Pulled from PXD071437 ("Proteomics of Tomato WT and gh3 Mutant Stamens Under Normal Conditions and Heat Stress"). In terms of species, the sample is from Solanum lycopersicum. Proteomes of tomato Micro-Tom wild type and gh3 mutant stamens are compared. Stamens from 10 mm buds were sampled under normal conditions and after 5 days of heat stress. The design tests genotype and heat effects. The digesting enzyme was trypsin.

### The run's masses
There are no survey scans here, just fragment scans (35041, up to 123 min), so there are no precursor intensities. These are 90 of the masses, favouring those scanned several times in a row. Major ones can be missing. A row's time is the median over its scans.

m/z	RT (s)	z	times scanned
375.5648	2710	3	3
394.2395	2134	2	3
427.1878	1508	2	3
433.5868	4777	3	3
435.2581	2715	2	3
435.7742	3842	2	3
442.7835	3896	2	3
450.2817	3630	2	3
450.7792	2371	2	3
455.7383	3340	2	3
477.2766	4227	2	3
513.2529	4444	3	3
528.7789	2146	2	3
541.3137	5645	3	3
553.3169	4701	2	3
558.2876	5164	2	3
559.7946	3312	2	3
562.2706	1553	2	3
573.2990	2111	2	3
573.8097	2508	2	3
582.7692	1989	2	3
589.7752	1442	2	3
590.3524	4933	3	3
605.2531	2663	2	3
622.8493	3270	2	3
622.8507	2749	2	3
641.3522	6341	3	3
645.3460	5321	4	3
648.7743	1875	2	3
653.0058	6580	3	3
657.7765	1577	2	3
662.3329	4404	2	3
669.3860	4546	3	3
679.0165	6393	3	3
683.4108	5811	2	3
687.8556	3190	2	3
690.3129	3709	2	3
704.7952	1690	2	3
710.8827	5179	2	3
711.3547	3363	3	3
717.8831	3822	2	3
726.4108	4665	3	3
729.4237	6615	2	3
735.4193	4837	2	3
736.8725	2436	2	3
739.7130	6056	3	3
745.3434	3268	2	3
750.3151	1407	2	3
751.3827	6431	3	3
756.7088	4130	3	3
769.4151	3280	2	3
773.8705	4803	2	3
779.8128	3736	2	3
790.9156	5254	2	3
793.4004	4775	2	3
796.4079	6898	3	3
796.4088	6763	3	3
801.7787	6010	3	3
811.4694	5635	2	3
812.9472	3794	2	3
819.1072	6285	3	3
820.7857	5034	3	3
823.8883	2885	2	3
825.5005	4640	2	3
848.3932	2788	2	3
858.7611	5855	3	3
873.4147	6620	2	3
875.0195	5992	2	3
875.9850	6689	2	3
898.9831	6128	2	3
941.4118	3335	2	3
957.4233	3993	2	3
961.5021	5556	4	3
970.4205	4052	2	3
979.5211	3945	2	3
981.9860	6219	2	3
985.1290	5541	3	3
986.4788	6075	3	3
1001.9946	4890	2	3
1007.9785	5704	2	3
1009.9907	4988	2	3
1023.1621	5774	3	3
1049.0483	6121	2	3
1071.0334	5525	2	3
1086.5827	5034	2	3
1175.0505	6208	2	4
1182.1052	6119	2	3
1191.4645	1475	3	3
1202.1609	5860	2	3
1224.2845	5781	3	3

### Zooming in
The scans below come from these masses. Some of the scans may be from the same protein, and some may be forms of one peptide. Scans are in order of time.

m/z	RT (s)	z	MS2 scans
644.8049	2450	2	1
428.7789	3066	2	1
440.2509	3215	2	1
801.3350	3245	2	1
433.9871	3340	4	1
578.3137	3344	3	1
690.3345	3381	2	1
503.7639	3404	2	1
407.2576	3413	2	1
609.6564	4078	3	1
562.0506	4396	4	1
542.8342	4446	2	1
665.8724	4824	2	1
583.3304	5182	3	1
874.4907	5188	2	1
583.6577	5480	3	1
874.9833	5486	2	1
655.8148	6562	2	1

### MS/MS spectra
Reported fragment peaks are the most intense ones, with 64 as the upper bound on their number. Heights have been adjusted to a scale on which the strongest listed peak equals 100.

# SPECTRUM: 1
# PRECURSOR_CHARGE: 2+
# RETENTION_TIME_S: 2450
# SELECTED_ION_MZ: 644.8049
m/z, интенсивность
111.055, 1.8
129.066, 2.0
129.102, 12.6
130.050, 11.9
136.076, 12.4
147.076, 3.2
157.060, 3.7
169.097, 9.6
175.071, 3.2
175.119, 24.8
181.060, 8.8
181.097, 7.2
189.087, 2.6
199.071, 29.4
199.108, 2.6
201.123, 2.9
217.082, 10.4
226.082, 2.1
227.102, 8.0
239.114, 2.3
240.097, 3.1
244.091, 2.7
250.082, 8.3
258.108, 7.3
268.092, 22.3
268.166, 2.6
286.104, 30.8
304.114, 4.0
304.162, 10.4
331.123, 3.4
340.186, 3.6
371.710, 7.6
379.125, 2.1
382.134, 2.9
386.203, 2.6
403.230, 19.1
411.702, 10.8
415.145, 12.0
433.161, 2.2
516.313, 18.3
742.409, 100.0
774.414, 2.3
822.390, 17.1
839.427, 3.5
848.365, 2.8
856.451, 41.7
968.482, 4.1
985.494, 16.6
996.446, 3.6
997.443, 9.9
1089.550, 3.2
Peak labels: 175.12 y1 | 304.16 y2 | 403.23 y3 | 516.31 y4 | 742.41 y6 | 371.71 y6 2+ | 856.45 y7 | 985.49 y8 | 130.05 b1 | 217.08 b2 | 304.11 b3 | 433.16 b4 | 386.20 y3-NH3 | 839.43 y7-NH3 | 199.07 b2-H2O | 286.10 b3-H2O | 415.15 b4-H2O | 189.09 a2 | 147.08 internal SS-CO | 157.06 internal SS-H2O | 175.07 internal SS | 199.11 internal PE-CO | 226.08 internal EN-H2O | 227.10 internal PE | 244.09 internal EN | 331.12 internal SEN | 340.19 internal PEI
Proposed peptide: [Acetyl]-SSSENPEIVER
Certainty: firm, 99%
From: Water stress and hypersensitive response domain-containing protein (A0A3Q7HJ62)

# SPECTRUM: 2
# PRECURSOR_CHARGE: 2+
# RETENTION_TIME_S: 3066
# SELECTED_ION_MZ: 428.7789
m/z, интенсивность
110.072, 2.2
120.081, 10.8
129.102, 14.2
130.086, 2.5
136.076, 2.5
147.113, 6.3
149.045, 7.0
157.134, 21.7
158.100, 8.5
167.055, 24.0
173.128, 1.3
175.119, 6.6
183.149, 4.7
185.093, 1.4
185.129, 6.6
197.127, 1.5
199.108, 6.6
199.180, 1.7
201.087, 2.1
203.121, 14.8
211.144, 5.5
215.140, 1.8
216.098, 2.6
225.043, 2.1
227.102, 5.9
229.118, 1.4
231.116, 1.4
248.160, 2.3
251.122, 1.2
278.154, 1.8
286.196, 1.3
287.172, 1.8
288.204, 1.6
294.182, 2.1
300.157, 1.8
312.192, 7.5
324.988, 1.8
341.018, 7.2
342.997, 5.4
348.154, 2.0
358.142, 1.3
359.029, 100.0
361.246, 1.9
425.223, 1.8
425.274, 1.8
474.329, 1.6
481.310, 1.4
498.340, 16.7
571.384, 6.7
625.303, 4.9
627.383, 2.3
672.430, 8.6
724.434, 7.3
Peak labels: 147.11 y1 | 248.16 y2 | 361.25 y3 | 474.33 y4 | 571.38 y5 | 286.20 y5 2+ | 672.43 y6 | 185.13 b2 | 129.10 y1-H2O | 130.09 y1-NH3 | 157.13 a2
Proposed peptide: AITPLITK
Certainty: firm, 99%
From: THUMP domain-containing protein (A0A3Q7JNG4)
Likely co-fragmented peptide: MPEPIIR, charge 2, m/z 428.24; its peaks: 175.12 y1 | 288.20 y2 | 358.14 b3 | 498.34 y4 | 627.38 y5 | 724.43 y6

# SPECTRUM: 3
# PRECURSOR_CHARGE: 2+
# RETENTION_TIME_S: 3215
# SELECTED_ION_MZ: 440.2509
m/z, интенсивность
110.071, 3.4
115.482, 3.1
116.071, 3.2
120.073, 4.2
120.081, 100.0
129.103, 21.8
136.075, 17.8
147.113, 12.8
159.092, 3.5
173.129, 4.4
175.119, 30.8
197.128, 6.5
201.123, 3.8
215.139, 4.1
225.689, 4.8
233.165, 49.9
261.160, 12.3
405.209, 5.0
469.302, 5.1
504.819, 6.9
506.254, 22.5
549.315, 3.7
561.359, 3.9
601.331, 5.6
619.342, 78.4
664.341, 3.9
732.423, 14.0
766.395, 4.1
Peak labels: 175.12 y1 | 405.21 y3 | 506.25 y4 | 619.34 y5 | 732.42 y6 | 261.16 b2 | 601.33 y5-H2O | 233.17 a2 | 197.13 internal LT-H2O | 215.14 internal LT | 120.08 imm(F)
Proposed peptide: FLLTTER
Certainty: good, 90%

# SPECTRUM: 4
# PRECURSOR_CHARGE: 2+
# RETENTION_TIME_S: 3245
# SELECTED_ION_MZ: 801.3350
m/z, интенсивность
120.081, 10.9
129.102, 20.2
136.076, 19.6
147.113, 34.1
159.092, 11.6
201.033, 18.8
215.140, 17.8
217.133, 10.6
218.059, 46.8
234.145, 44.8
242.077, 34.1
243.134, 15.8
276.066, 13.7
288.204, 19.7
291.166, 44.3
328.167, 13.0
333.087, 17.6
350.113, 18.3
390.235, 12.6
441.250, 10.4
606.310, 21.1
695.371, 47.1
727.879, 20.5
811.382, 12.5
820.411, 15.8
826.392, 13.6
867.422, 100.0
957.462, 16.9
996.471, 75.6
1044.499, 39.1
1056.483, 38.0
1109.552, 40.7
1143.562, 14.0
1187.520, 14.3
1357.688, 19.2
Peak labels: no assignments
Proposed peptide: no peptide assigned

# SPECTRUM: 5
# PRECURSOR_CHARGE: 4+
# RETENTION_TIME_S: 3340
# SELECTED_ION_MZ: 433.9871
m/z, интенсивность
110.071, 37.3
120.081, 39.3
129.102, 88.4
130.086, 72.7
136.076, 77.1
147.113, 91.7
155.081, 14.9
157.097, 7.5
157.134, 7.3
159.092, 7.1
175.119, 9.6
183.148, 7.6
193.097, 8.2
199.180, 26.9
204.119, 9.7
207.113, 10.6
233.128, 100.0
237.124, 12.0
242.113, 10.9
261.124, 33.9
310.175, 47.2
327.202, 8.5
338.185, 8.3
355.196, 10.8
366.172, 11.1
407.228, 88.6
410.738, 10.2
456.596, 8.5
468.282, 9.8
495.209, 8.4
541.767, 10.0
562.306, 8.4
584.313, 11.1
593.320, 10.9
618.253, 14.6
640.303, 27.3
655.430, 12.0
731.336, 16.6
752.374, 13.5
Peak labels: 147.11 y1 | 310.18 y2 | 407.23 y3 | 204.12 y3 2+ | 456.60 y12 3+ | 366.17 b3 | 618.25 b5 | 731.34 b6 | 129.10 y1-H2O | 130.09 y1-NH3 | 541.77 b10-H2O 2+ | 155.08 internal PG | 233.13 internal PY-CO | 242.11 internal PGS | 261.12 internal PY | 355.20 internal PGSI | 468.28 internal PGSII | 110.07 imm(H) | 136.08 imm(Y)
Proposed peptide: TTYHDIKPGSIIPYK
Certainty: good, 90%
From: Water stress and hypersensitive response domain-containing protein (A0A3Q7HJ62)

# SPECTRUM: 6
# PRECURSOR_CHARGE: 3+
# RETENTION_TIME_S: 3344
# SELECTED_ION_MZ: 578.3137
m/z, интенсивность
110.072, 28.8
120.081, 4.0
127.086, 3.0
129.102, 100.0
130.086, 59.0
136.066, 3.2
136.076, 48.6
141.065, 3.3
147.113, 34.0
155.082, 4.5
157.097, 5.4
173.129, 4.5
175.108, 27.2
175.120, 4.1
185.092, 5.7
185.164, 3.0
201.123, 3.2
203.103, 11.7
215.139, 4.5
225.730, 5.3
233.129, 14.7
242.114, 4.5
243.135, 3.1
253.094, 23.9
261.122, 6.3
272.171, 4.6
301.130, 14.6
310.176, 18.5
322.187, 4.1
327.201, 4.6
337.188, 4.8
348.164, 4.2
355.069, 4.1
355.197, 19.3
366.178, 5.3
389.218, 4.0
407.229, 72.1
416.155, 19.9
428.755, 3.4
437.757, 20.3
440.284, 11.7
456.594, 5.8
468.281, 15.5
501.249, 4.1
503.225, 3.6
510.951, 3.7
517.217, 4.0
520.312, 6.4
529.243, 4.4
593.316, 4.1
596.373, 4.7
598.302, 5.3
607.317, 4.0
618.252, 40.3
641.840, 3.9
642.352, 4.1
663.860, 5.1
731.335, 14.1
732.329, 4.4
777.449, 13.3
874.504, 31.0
Same neutral mass as scan 5, in a different charge state and at about the same time. Recurring here: scan 5's b5, b6, y1, y2, y3 and y12 3+.
Peak labels: 147.11 y1 | 310.18 y2 | 407.23 y3 | 520.31 y4 | 777.45 y7 | 874.50 y8 | 437.76 y8 2+ | 456.59 y12 3+ | 510.95 y13 3+ | 203.10 b2 | 503.23 b4 | 618.25 b5 | 731.34 b6 | 607.32 b11 2+ | 663.86 b12 2+ | 129.10 y1-H2O | 130.09 y1-NH3 | 389.22 y3-H2O | 428.76 y8-H2O 2+ | 185.09 b2-H2O | 175.11 a2 | 127.09 internal PG-CO | 155.08 internal PG | 173.13 internal SI-CO | 201.12 internal SI | 233.13 internal PY-CO | 242.11 internal PGS | 253.09 internal HD | 261.12 internal PY | 301.13 internal YH | 355.20 internal PGSI | 366.18 internal HDI | 416.16 internal YHD | 468.28 internal PGSII | 529.24 internal YHDI | 110.07 imm(H) | 136.08 imm(Y)
Proposed peptide: TTYHDIKPGSIIPYK
Certainty: firm, 99%
From: Water stress and hypersensitive response domain-containing protein (A0A3Q7HJ62)

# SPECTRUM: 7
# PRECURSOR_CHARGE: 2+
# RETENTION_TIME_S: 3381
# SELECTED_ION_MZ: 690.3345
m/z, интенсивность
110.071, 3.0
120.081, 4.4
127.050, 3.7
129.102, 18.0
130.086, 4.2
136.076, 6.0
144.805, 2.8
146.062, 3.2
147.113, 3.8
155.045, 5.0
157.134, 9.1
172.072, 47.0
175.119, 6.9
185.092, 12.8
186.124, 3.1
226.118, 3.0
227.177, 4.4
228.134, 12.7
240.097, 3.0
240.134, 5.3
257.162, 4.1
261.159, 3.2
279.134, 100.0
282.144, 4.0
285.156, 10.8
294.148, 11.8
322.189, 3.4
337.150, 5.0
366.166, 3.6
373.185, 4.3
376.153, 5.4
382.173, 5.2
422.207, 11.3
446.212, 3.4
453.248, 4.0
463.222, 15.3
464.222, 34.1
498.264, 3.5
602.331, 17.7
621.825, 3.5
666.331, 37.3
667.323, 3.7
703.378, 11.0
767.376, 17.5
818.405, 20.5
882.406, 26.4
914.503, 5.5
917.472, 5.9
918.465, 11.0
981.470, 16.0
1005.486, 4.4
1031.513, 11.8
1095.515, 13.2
Peak labels: 147.11 y1 | 294.15 y2 | 422.21 y4 | 666.33 y6 | 767.38 y7 | 882.41 y8 | 981.47 y9 | 1095.52 y10 | 172.07 b2 | 285.16 b3 | 498.26 b5 | 129.10 y1-H2O | 130.09 y1-NH3 | 602.33 y6-CH4SO | 703.38 y7-CH4SO | 818.41 y8-CH4SO | 917.47 y9-CH4SO | 1031.51 y10-CH4SO | 155.05 b2-NH3 | 382.17 b4-NH3 | 257.16 a3 | 373.19 internal PFGA | 120.08 imm(F)
Proposed peptide: GNINVDTPFGAM[Oxidation]K
Certainty: firm, 99%
From: Water stress and hypersensitive response domain-containing protein (A0A3Q7HJ62)

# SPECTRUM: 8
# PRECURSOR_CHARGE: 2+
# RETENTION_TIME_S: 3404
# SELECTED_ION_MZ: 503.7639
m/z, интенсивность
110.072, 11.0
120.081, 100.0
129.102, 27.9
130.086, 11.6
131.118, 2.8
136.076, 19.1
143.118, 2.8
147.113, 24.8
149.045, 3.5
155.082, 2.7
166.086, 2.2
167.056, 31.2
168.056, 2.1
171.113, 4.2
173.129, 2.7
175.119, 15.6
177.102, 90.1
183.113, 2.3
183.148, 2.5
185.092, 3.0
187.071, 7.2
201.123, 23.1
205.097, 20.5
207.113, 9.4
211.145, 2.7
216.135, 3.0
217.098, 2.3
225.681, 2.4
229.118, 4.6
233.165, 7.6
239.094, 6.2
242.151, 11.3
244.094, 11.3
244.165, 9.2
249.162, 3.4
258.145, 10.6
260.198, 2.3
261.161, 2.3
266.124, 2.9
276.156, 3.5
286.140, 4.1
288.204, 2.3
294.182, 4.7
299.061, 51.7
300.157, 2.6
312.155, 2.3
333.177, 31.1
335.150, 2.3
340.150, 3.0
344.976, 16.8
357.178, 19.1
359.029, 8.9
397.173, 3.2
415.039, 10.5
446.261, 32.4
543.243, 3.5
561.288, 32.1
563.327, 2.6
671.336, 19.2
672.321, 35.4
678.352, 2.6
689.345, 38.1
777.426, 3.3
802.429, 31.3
Peak labels: 147.11 y1 | 276.16 y2 | 333.18 y3 | 446.26 y4 | 561.29 y5 | 689.35 y6 | 802.43 y7 | 205.10 b2 | 129.10 y1-H2O | 130.09 y1-NH3 | 258.15 y2-H2O | 671.34 y6-H2O | 672.32 y6-NH3 | 177.10 a2 | 143.12 internal IG-CO | 171.11 internal IG | 187.07 internal GE | 201.12 internal DI-CO | 229.12 internal DI | 233.17 internal FI-CO | 242.15 internal IQ | 244.09 internal QD | 261.16 internal FI | 286.14 internal DIG | 300.16 internal IGE | 357.18 internal IQD | 120.08 imm(F)
Proposed peptide: GFIQDIGEK
Certainty: firm, 99%
From: Water stress and hypersensitive response domain-containing protein (A0A3Q7HJ62)

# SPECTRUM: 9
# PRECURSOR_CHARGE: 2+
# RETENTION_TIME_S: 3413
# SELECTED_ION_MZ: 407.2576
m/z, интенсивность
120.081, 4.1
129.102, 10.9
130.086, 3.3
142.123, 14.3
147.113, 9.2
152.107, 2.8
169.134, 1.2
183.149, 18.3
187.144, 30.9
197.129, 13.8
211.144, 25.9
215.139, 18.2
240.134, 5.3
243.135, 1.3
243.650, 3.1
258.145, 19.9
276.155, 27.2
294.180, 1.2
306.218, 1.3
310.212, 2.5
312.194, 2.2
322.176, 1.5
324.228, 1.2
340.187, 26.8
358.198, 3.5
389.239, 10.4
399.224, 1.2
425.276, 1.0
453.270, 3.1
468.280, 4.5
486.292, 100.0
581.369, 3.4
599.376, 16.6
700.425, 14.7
Peak labels: 147.11 y1 | 276.16 y2 | 389.24 y3 | 486.29 y4 | 243.65 y4 2+ | 599.38 y5 | 700.43 y6 | 215.14 b2 | 425.28 b4 | 129.10 y1-H2O | 130.09 y1-NH3 | 258.15 y2-H2O | 468.28 y4-H2O | 581.37 y5-H2O | 197.13 b2-H2O | 310.21 b3-H2O | 187.14 a2 | 183.15 internal IP-CO | 211.14 internal IP | 243.14 internal LE | 294.18 internal TIP-H2O | 312.19 internal TIP | 322.18 internal PLE-H2O | 324.23 internal IPL | 340.19 internal PLE | 453.27 internal IPLE
Proposed peptide: ITIPLEK
Certainty: fair, 65%
Alternative assignments: LTLPLEK (speculative, 35%)
Mass alone cannot separate the I and L versions.
From: Water stress and hypersensitive response domain-containing protein (A0A3Q7HJ62)

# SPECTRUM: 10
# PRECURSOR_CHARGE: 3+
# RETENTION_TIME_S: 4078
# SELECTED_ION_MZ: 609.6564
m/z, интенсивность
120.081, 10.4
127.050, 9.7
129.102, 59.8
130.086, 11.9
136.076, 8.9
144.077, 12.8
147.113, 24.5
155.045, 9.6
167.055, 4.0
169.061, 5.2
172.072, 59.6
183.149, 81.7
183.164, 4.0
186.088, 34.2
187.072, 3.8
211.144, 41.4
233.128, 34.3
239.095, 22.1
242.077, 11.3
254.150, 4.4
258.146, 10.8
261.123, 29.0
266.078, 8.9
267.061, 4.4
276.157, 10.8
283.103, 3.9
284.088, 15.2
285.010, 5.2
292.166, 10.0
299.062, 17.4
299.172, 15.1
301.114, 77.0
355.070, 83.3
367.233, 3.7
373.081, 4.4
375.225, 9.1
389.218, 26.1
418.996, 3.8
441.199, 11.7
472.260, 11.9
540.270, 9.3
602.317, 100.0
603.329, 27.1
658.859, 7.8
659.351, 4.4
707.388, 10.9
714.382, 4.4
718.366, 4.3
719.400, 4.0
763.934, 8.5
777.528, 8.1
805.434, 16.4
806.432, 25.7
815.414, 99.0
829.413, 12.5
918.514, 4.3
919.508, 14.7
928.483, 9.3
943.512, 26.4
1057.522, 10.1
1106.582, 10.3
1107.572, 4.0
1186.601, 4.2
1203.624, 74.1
Peak labels: 147.11 y1 | 276.16 y2 | 375.23 y3 | 603.33 y5 | 718.37 y6 | 815.41 y7 | 943.51 y8 | 472.26 y8 2+ | 1106.58 y9 | 1203.62 y10 | 602.32 y10 2+ | 658.86 y11 2+ | 707.39 y12 2+ | 763.93 y13 2+ | 172.07 b2 | 301.11 b3 | 129.10 y1-H2O | 130.09 y1-NH3 | 258.15 y2-H2O | 1186.60 y10-NH3 | 155.05 b2-NH3 | 283.10 b3-H2O | 284.09 b3-NH3 | 144.08 a2 | 169.06 internal GE-H2O | 183.15 internal IP-CO | 187.07 internal GE | 211.14 internal IP | 233.13 internal PY-CO | 261.12 internal PY | 292.17 internal YK | 389.22 internal PYK | 441.20 internal PDID | 540.27 internal PDIDV | 714.38 internal PYKPDI | 136.08 imm(Y)
Proposed peptide: NGEIPIPYKPDIDVEK
Certainty: firm, 99%
From: Water stress and hypersensitive response domain-containing protein (A0A3Q7HJ62)

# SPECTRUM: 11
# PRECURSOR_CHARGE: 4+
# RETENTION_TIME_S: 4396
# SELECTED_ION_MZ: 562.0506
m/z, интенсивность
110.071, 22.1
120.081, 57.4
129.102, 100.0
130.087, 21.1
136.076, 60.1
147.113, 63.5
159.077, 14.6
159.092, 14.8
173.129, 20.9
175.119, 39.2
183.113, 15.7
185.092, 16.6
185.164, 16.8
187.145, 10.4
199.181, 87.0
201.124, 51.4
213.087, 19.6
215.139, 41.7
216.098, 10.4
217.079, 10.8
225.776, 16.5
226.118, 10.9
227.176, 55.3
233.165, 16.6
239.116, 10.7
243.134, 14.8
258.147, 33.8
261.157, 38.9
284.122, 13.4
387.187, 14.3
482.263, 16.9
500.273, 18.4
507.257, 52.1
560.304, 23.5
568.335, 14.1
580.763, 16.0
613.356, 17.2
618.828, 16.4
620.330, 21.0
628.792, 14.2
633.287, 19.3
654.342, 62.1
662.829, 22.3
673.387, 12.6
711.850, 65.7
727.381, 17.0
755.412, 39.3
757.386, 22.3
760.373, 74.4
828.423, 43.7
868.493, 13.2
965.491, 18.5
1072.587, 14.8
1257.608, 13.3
Peak labels: 147.11 y1 | 620.33 y6 | 757.39 y7 | 828.42 y8 | 965.49 y9 | 618.83 y12 2+ | 654.34 y13 2+ | 711.85 y14 2+ | 760.37 y15 2+ | 507.26 y15 3+ | 243.13 b2 | 500.27 b5 | 613.36 b6 | 129.10 y1-H2O | 130.09 y1-NH3 | 482.26 b5-H2O | 215.14 a2 | 258.15 internal LSG | 284.12 internal PDA | 110.07 imm(H)
Proposed peptide: ELLSGLIPDAGTIHAHGSETVK
Certainty: firm, 99%
From: Water stress and hypersensitive response domain-containing protein (A0A3Q7HJ62)

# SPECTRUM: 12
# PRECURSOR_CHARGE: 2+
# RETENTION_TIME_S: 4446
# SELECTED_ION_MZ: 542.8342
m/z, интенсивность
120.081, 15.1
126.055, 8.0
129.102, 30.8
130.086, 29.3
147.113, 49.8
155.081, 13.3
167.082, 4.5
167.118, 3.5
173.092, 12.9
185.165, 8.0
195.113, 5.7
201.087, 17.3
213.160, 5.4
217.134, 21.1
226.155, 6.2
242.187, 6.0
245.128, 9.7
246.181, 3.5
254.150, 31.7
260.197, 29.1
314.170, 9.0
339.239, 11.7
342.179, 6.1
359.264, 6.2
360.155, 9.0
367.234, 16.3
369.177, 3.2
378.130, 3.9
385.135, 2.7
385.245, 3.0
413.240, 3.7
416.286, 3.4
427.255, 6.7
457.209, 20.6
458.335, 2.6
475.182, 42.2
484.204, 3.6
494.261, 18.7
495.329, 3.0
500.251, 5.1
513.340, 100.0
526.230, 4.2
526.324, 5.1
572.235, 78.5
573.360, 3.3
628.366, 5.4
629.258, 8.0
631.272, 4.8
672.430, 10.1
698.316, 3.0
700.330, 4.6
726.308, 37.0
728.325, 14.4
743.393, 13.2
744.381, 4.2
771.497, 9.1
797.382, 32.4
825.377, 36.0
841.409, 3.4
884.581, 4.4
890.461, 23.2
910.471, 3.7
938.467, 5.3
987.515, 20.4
Peak labels: 147.11 y1 | 246.18 y2 | 359.26 y3 | 458.34 y4 | 573.36 y5 | 672.43 y6 | 771.50 y7 | 884.58 y8 | 201.09 b2 | 314.17 b3 | 413.24 b4 | 129.10 y1-H2O | 130.09 y1-NH3 | 173.09 a2 | 385.25 a4
Proposed peptide: AEIVVDVLVK
Certainty: firm, 99%
From: Water stress and hypersensitive response domain-containing protein (A0A3Q7HJ62)

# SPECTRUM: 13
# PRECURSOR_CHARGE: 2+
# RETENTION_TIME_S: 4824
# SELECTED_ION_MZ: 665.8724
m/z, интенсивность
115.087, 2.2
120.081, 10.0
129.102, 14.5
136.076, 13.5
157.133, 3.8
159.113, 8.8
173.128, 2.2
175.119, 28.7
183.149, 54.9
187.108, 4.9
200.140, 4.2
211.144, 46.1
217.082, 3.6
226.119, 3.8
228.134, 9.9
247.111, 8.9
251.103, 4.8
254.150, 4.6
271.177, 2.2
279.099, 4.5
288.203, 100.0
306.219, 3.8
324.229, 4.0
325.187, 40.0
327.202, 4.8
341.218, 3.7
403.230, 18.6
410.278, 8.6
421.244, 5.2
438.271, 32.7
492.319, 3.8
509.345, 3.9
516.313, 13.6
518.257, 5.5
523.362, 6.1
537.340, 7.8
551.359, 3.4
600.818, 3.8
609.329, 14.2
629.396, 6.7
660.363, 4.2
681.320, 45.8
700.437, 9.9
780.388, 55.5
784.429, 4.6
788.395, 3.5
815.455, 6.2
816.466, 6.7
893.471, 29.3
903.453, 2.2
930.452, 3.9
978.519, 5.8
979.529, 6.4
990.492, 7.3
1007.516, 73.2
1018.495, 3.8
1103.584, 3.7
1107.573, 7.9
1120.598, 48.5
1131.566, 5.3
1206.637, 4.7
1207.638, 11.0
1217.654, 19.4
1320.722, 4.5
Peak labels: 175.12 y1 | 288.20 y2 | 403.23 y3 | 518.26 y4 | 681.32 y5 | 780.39 y6 | 893.47 y7 | 1007.52 y8 | 1120.60 y9 | 1217.65 y10 | 609.33 y10 2+ | 211.14 b2 | 324.23 b3 | 438.27 b4 | 551.36 b5 | 271.18 y2-NH3 | 990.49 y8-NH3 | 600.82 y10-NH3 2+ | 306.22 b3-H2O | 421.24 b4-NH3 | 183.15 a2 | 410.28 a4 | 523.36 a5 | 200.14 internal LN-CO | 228.13 internal LN | 251.10 internal YD-CO | 279.10 internal YD | 325.19 internal PLN | 327.20 internal NLV | 341.22 internal LNL | 537.34 internal PLNLV | 136.08 imm(Y)
Proposed peptide: IPLNLVYDDIR
Certainty: firm, 99%
From: Water stress and hypersensitive response domain-containing protein (A0A3Q7HJ62)
Likely co-fragmented peptide: VSEDDKLVEYDALLLDR, charge 3, m/z 665.01; its peaks: 187.11 b2 | 516.31 y4 | 629.40 y5 | 700.44 y6 | 978.52 y8 | 1107.57 y9 | 1206.64 y10

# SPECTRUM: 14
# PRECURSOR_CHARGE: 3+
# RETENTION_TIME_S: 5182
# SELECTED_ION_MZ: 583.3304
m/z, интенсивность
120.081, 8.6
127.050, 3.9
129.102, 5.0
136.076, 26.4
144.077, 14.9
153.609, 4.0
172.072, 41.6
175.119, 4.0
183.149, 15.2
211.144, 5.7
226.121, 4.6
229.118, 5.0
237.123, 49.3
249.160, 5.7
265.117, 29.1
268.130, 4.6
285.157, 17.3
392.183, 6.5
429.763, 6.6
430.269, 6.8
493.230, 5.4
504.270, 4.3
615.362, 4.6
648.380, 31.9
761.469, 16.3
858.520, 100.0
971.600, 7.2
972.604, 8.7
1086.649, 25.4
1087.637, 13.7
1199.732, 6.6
Peak labels: 648.38 y5 | 761.47 y6 | 858.52 y7 | 429.76 y7 2+ | 971.60 y8 | 1086.65 y9 | 1199.73 y10 | 172.07 b2 | 285.16 b3 | 129.10 y1-H2O | 268.13 b3-NH3 | 144.08 a2 | 183.15 internal LP-CO | 211.14 internal LP | 229.12 internal ID | 237.12 internal TY-CO | 265.12 internal TY | 392.18 internal YID | 493.23 internal TYID | 615.36 internal PITFR | 120.08 imm(F) | 136.08 imm(Y) | 430.27 y7 2+ 13C | 972.60 y8 13C
Proposed peptide: NGITYIDLPITFRPK
Certainty: firm, 99%
From: Water stress and hypersensitive response domain-containing protein (A0A3Q7HJ62)

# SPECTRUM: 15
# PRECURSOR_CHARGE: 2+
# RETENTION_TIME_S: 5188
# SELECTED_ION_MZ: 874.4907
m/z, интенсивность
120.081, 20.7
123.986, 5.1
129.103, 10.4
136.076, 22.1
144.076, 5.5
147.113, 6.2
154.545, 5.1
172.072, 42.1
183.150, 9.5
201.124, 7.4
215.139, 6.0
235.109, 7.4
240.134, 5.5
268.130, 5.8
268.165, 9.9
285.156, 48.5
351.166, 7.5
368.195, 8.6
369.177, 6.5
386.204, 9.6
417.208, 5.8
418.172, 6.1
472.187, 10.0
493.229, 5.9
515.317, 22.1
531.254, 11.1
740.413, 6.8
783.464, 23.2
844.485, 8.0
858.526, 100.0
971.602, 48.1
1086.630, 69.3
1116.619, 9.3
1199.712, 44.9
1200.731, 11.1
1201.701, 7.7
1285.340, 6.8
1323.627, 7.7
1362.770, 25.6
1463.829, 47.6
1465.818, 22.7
The same neutral mass as scan 14, in a different charge state and at about the same time. The peaks in common include that scan's b2, b3, y7, y8, y9 and y10.
Peak labels: 147.11 y1 | 858.53 y7 | 971.60 y8 | 1086.63 y9 | 1199.71 y10 | 1362.77 y11 | 1463.83 y12 | 172.07 b2 | 285.16 b3 | 386.20 b4 | 129.10 y1-H2O | 268.13 b3-NH3 | 368.20 b4-H2O | 369.18 b4-NH3 | 531.25 b5-H2O | 144.08 a2 | 215.14 internal IT | 493.23 internal TYID | 120.08 imm(F) | 136.08 imm(Y)
Proposed peptide: NGITYIDLPITFRPK
Certainty: firm, 99%
From: Water stress and hypersensitive response domain-containing protein (A0A3Q7HJ62)

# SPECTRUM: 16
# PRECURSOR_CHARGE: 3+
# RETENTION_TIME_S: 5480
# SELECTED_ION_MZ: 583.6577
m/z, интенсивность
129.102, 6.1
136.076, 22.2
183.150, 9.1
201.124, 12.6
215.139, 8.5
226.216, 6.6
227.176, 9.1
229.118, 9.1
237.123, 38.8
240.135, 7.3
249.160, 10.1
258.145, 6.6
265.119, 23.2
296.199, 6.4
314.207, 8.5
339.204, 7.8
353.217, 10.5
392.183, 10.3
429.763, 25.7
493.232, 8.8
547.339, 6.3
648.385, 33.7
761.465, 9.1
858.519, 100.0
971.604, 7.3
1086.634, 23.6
Relative to scan 14, the neutral mass is about 0.98 Da heavier. The peaks in common include scan 14's y5, y6, y7, y7 2+, y8 and y9.
Peak labels: 547.34 y4 | 648.39 y5 | 761.47 y6 | 858.52 y7 | 429.76 y7 2+ | 971.60 y8 | 1086.63 y9 | 129.10 y1-H2O | 258.15 a3 | 201.12 internal ID-CO | 215.14 internal IT | 229.12 internal ID | 237.12 internal TY-CO | 265.12 internal TY | 392.18 internal YID | 493.23 internal TYID | 136.08 imm(Y)
Proposed peptide: N[Deamidated]GITYIDLPITFRPK
Certainty: good, 90%
From: Water stress and hypersensitive response domain-containing protein (A0A3Q7HJ62)

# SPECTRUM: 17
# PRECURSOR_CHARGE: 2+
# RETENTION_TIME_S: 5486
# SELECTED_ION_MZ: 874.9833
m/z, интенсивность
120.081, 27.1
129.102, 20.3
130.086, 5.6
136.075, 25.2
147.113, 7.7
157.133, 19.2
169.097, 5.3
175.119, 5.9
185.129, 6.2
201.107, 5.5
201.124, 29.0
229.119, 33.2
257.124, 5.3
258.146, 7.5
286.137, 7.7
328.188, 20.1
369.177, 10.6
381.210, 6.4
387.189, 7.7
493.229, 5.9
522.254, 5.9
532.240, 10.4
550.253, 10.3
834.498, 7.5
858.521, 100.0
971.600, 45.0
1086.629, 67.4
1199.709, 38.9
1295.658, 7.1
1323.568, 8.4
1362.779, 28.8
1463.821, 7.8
Same neutral mass as scan 16, at another charge and at about the same time. Shared peaks include scan 16's y7, y8 and y9.
Peak labels: 147.11 y1 | 858.52 y7 | 971.60 y8 | 1086.63 y9 | 1199.71 y10 | 1362.78 y11 | 1463.82 y12 | 286.14 b3 | 387.19 b4 | 550.25 b5 | 129.10 y1-H2O | 130.09 y1-NH3 | 369.18 b4-H2O | 532.24 b5-H2O | 258.15 a3 | 522.25 a5 | 201.12 internal ID-CO | 229.12 internal ID | 493.23 internal TYID | 120.08 imm(F) | 136.08 imm(Y)
Proposed peptide: N[Deamidated]GITYIDLPITFRPK
Certainty: good, 95%
From: Water stress and hypersensitive response domain-containing protein (A0A3Q7HJ62)

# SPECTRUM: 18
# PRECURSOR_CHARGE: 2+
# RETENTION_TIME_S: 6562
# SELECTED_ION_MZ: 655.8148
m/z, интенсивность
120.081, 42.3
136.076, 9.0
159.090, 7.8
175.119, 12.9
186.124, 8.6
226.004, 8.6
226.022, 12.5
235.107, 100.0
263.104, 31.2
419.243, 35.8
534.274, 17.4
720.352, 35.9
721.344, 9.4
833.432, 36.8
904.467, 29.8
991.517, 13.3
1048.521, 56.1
Peak labels: 175.12 y1 | 419.24 y3 | 534.27 y4 | 720.35 y5 | 833.43 y6 | 904.47 y7 | 991.52 y8 | 1048.52 y9 | 263.10 b2 | 235.11 a2 | 120.08 imm(F) | 159.09 imm(W)
Proposed peptide: DFGSALWDMIR
Certainty: fair, 65%
Alternative assignments: DFGSALWDMLR (speculative, 35%)
Mass alone cannot separate the I and L versions.
From: Water stress and hypersensitive response domain-containing protein (A0A3Q7HJ62)

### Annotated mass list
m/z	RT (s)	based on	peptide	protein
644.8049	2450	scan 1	[Acetyl]-SSSENPEIVER	Water stress and hypersensitive response domain-containing protein (A0A3Q7HJ62)
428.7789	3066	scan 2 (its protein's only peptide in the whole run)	AITPLITK	THUMP domain-containing protein (A0A3Q7JNG4) (rests on one peptide)
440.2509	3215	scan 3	FLLTTER	-
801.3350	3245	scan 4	unknown	-
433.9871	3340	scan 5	TTYHDIKPGSIIPYK	Water stress and hypersensitive response domain-containing protein (A0A3Q7HJ62)
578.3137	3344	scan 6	TTYHDIKPGSIIPYK	Water stress and hypersensitive response domain-containing protein (A0A3Q7HJ62)
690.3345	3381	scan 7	GNINVDTPFGAM[Oxidation]K	Water stress and hypersensitive response domain-containing protein (A0A3Q7HJ62)
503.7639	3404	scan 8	GFIQDIGEK	Water stress and hypersensitive response domain-containing protein (A0A3Q7HJ62)
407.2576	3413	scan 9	ITIPLEK (I or L uncertain)	Water stress and hypersensitive response domain-containing protein (A0A3Q7HJ62)
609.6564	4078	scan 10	NGEIPIPYKPDIDVEK	Water stress and hypersensitive response domain-containing protein (A0A3Q7HJ62)
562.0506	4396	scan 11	ELLSGLIPDAGTIHAHGSETVK	Water stress and hypersensitive response domain-containing protein (A0A3Q7HJ62)
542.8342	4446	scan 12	AEIVVDVLVK	Water stress and hypersensitive response domain-containing protein (A0A3Q7HJ62)
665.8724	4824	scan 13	IPLNLVYDDIR	Water stress and hypersensitive response domain-containing protein (A0A3Q7HJ62)
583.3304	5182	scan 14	NGITYIDLPITFRPK	Water stress and hypersensitive response domain-containing protein (A0A3Q7HJ62)
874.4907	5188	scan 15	NGITYIDLPITFRPK	Water stress and hypersensitive response domain-containing protein (A0A3Q7HJ62)
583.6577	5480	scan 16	N[Deamidated]GITYIDLPITFRPK	Water stress and hypersensitive response domain-containing protein (A0A3Q7HJ62)
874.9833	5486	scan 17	N[Deamidated]GITYIDLPITFRPK	Water stress and hypersensitive response domain-containing protein (A0A3Q7HJ62)
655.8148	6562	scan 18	DFGSALWDMIR (I or L uncertain)	Water stress and hypersensitive response domain-containing protein (A0A3Q7HJ62)

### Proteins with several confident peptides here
- Scans 1, 5, 6, 7, 8, 9, 10, 11, 12, 13, 14, 15, 16, 17 and 18: 11 peptides of Water stress and hypersensitive response domain-containing protein (A0A3Q7HJ62). These scans cover residues 2-12, 35-43, 70-79, 101-148, 163-185, 242-267 and 277-289 of its 348 residues.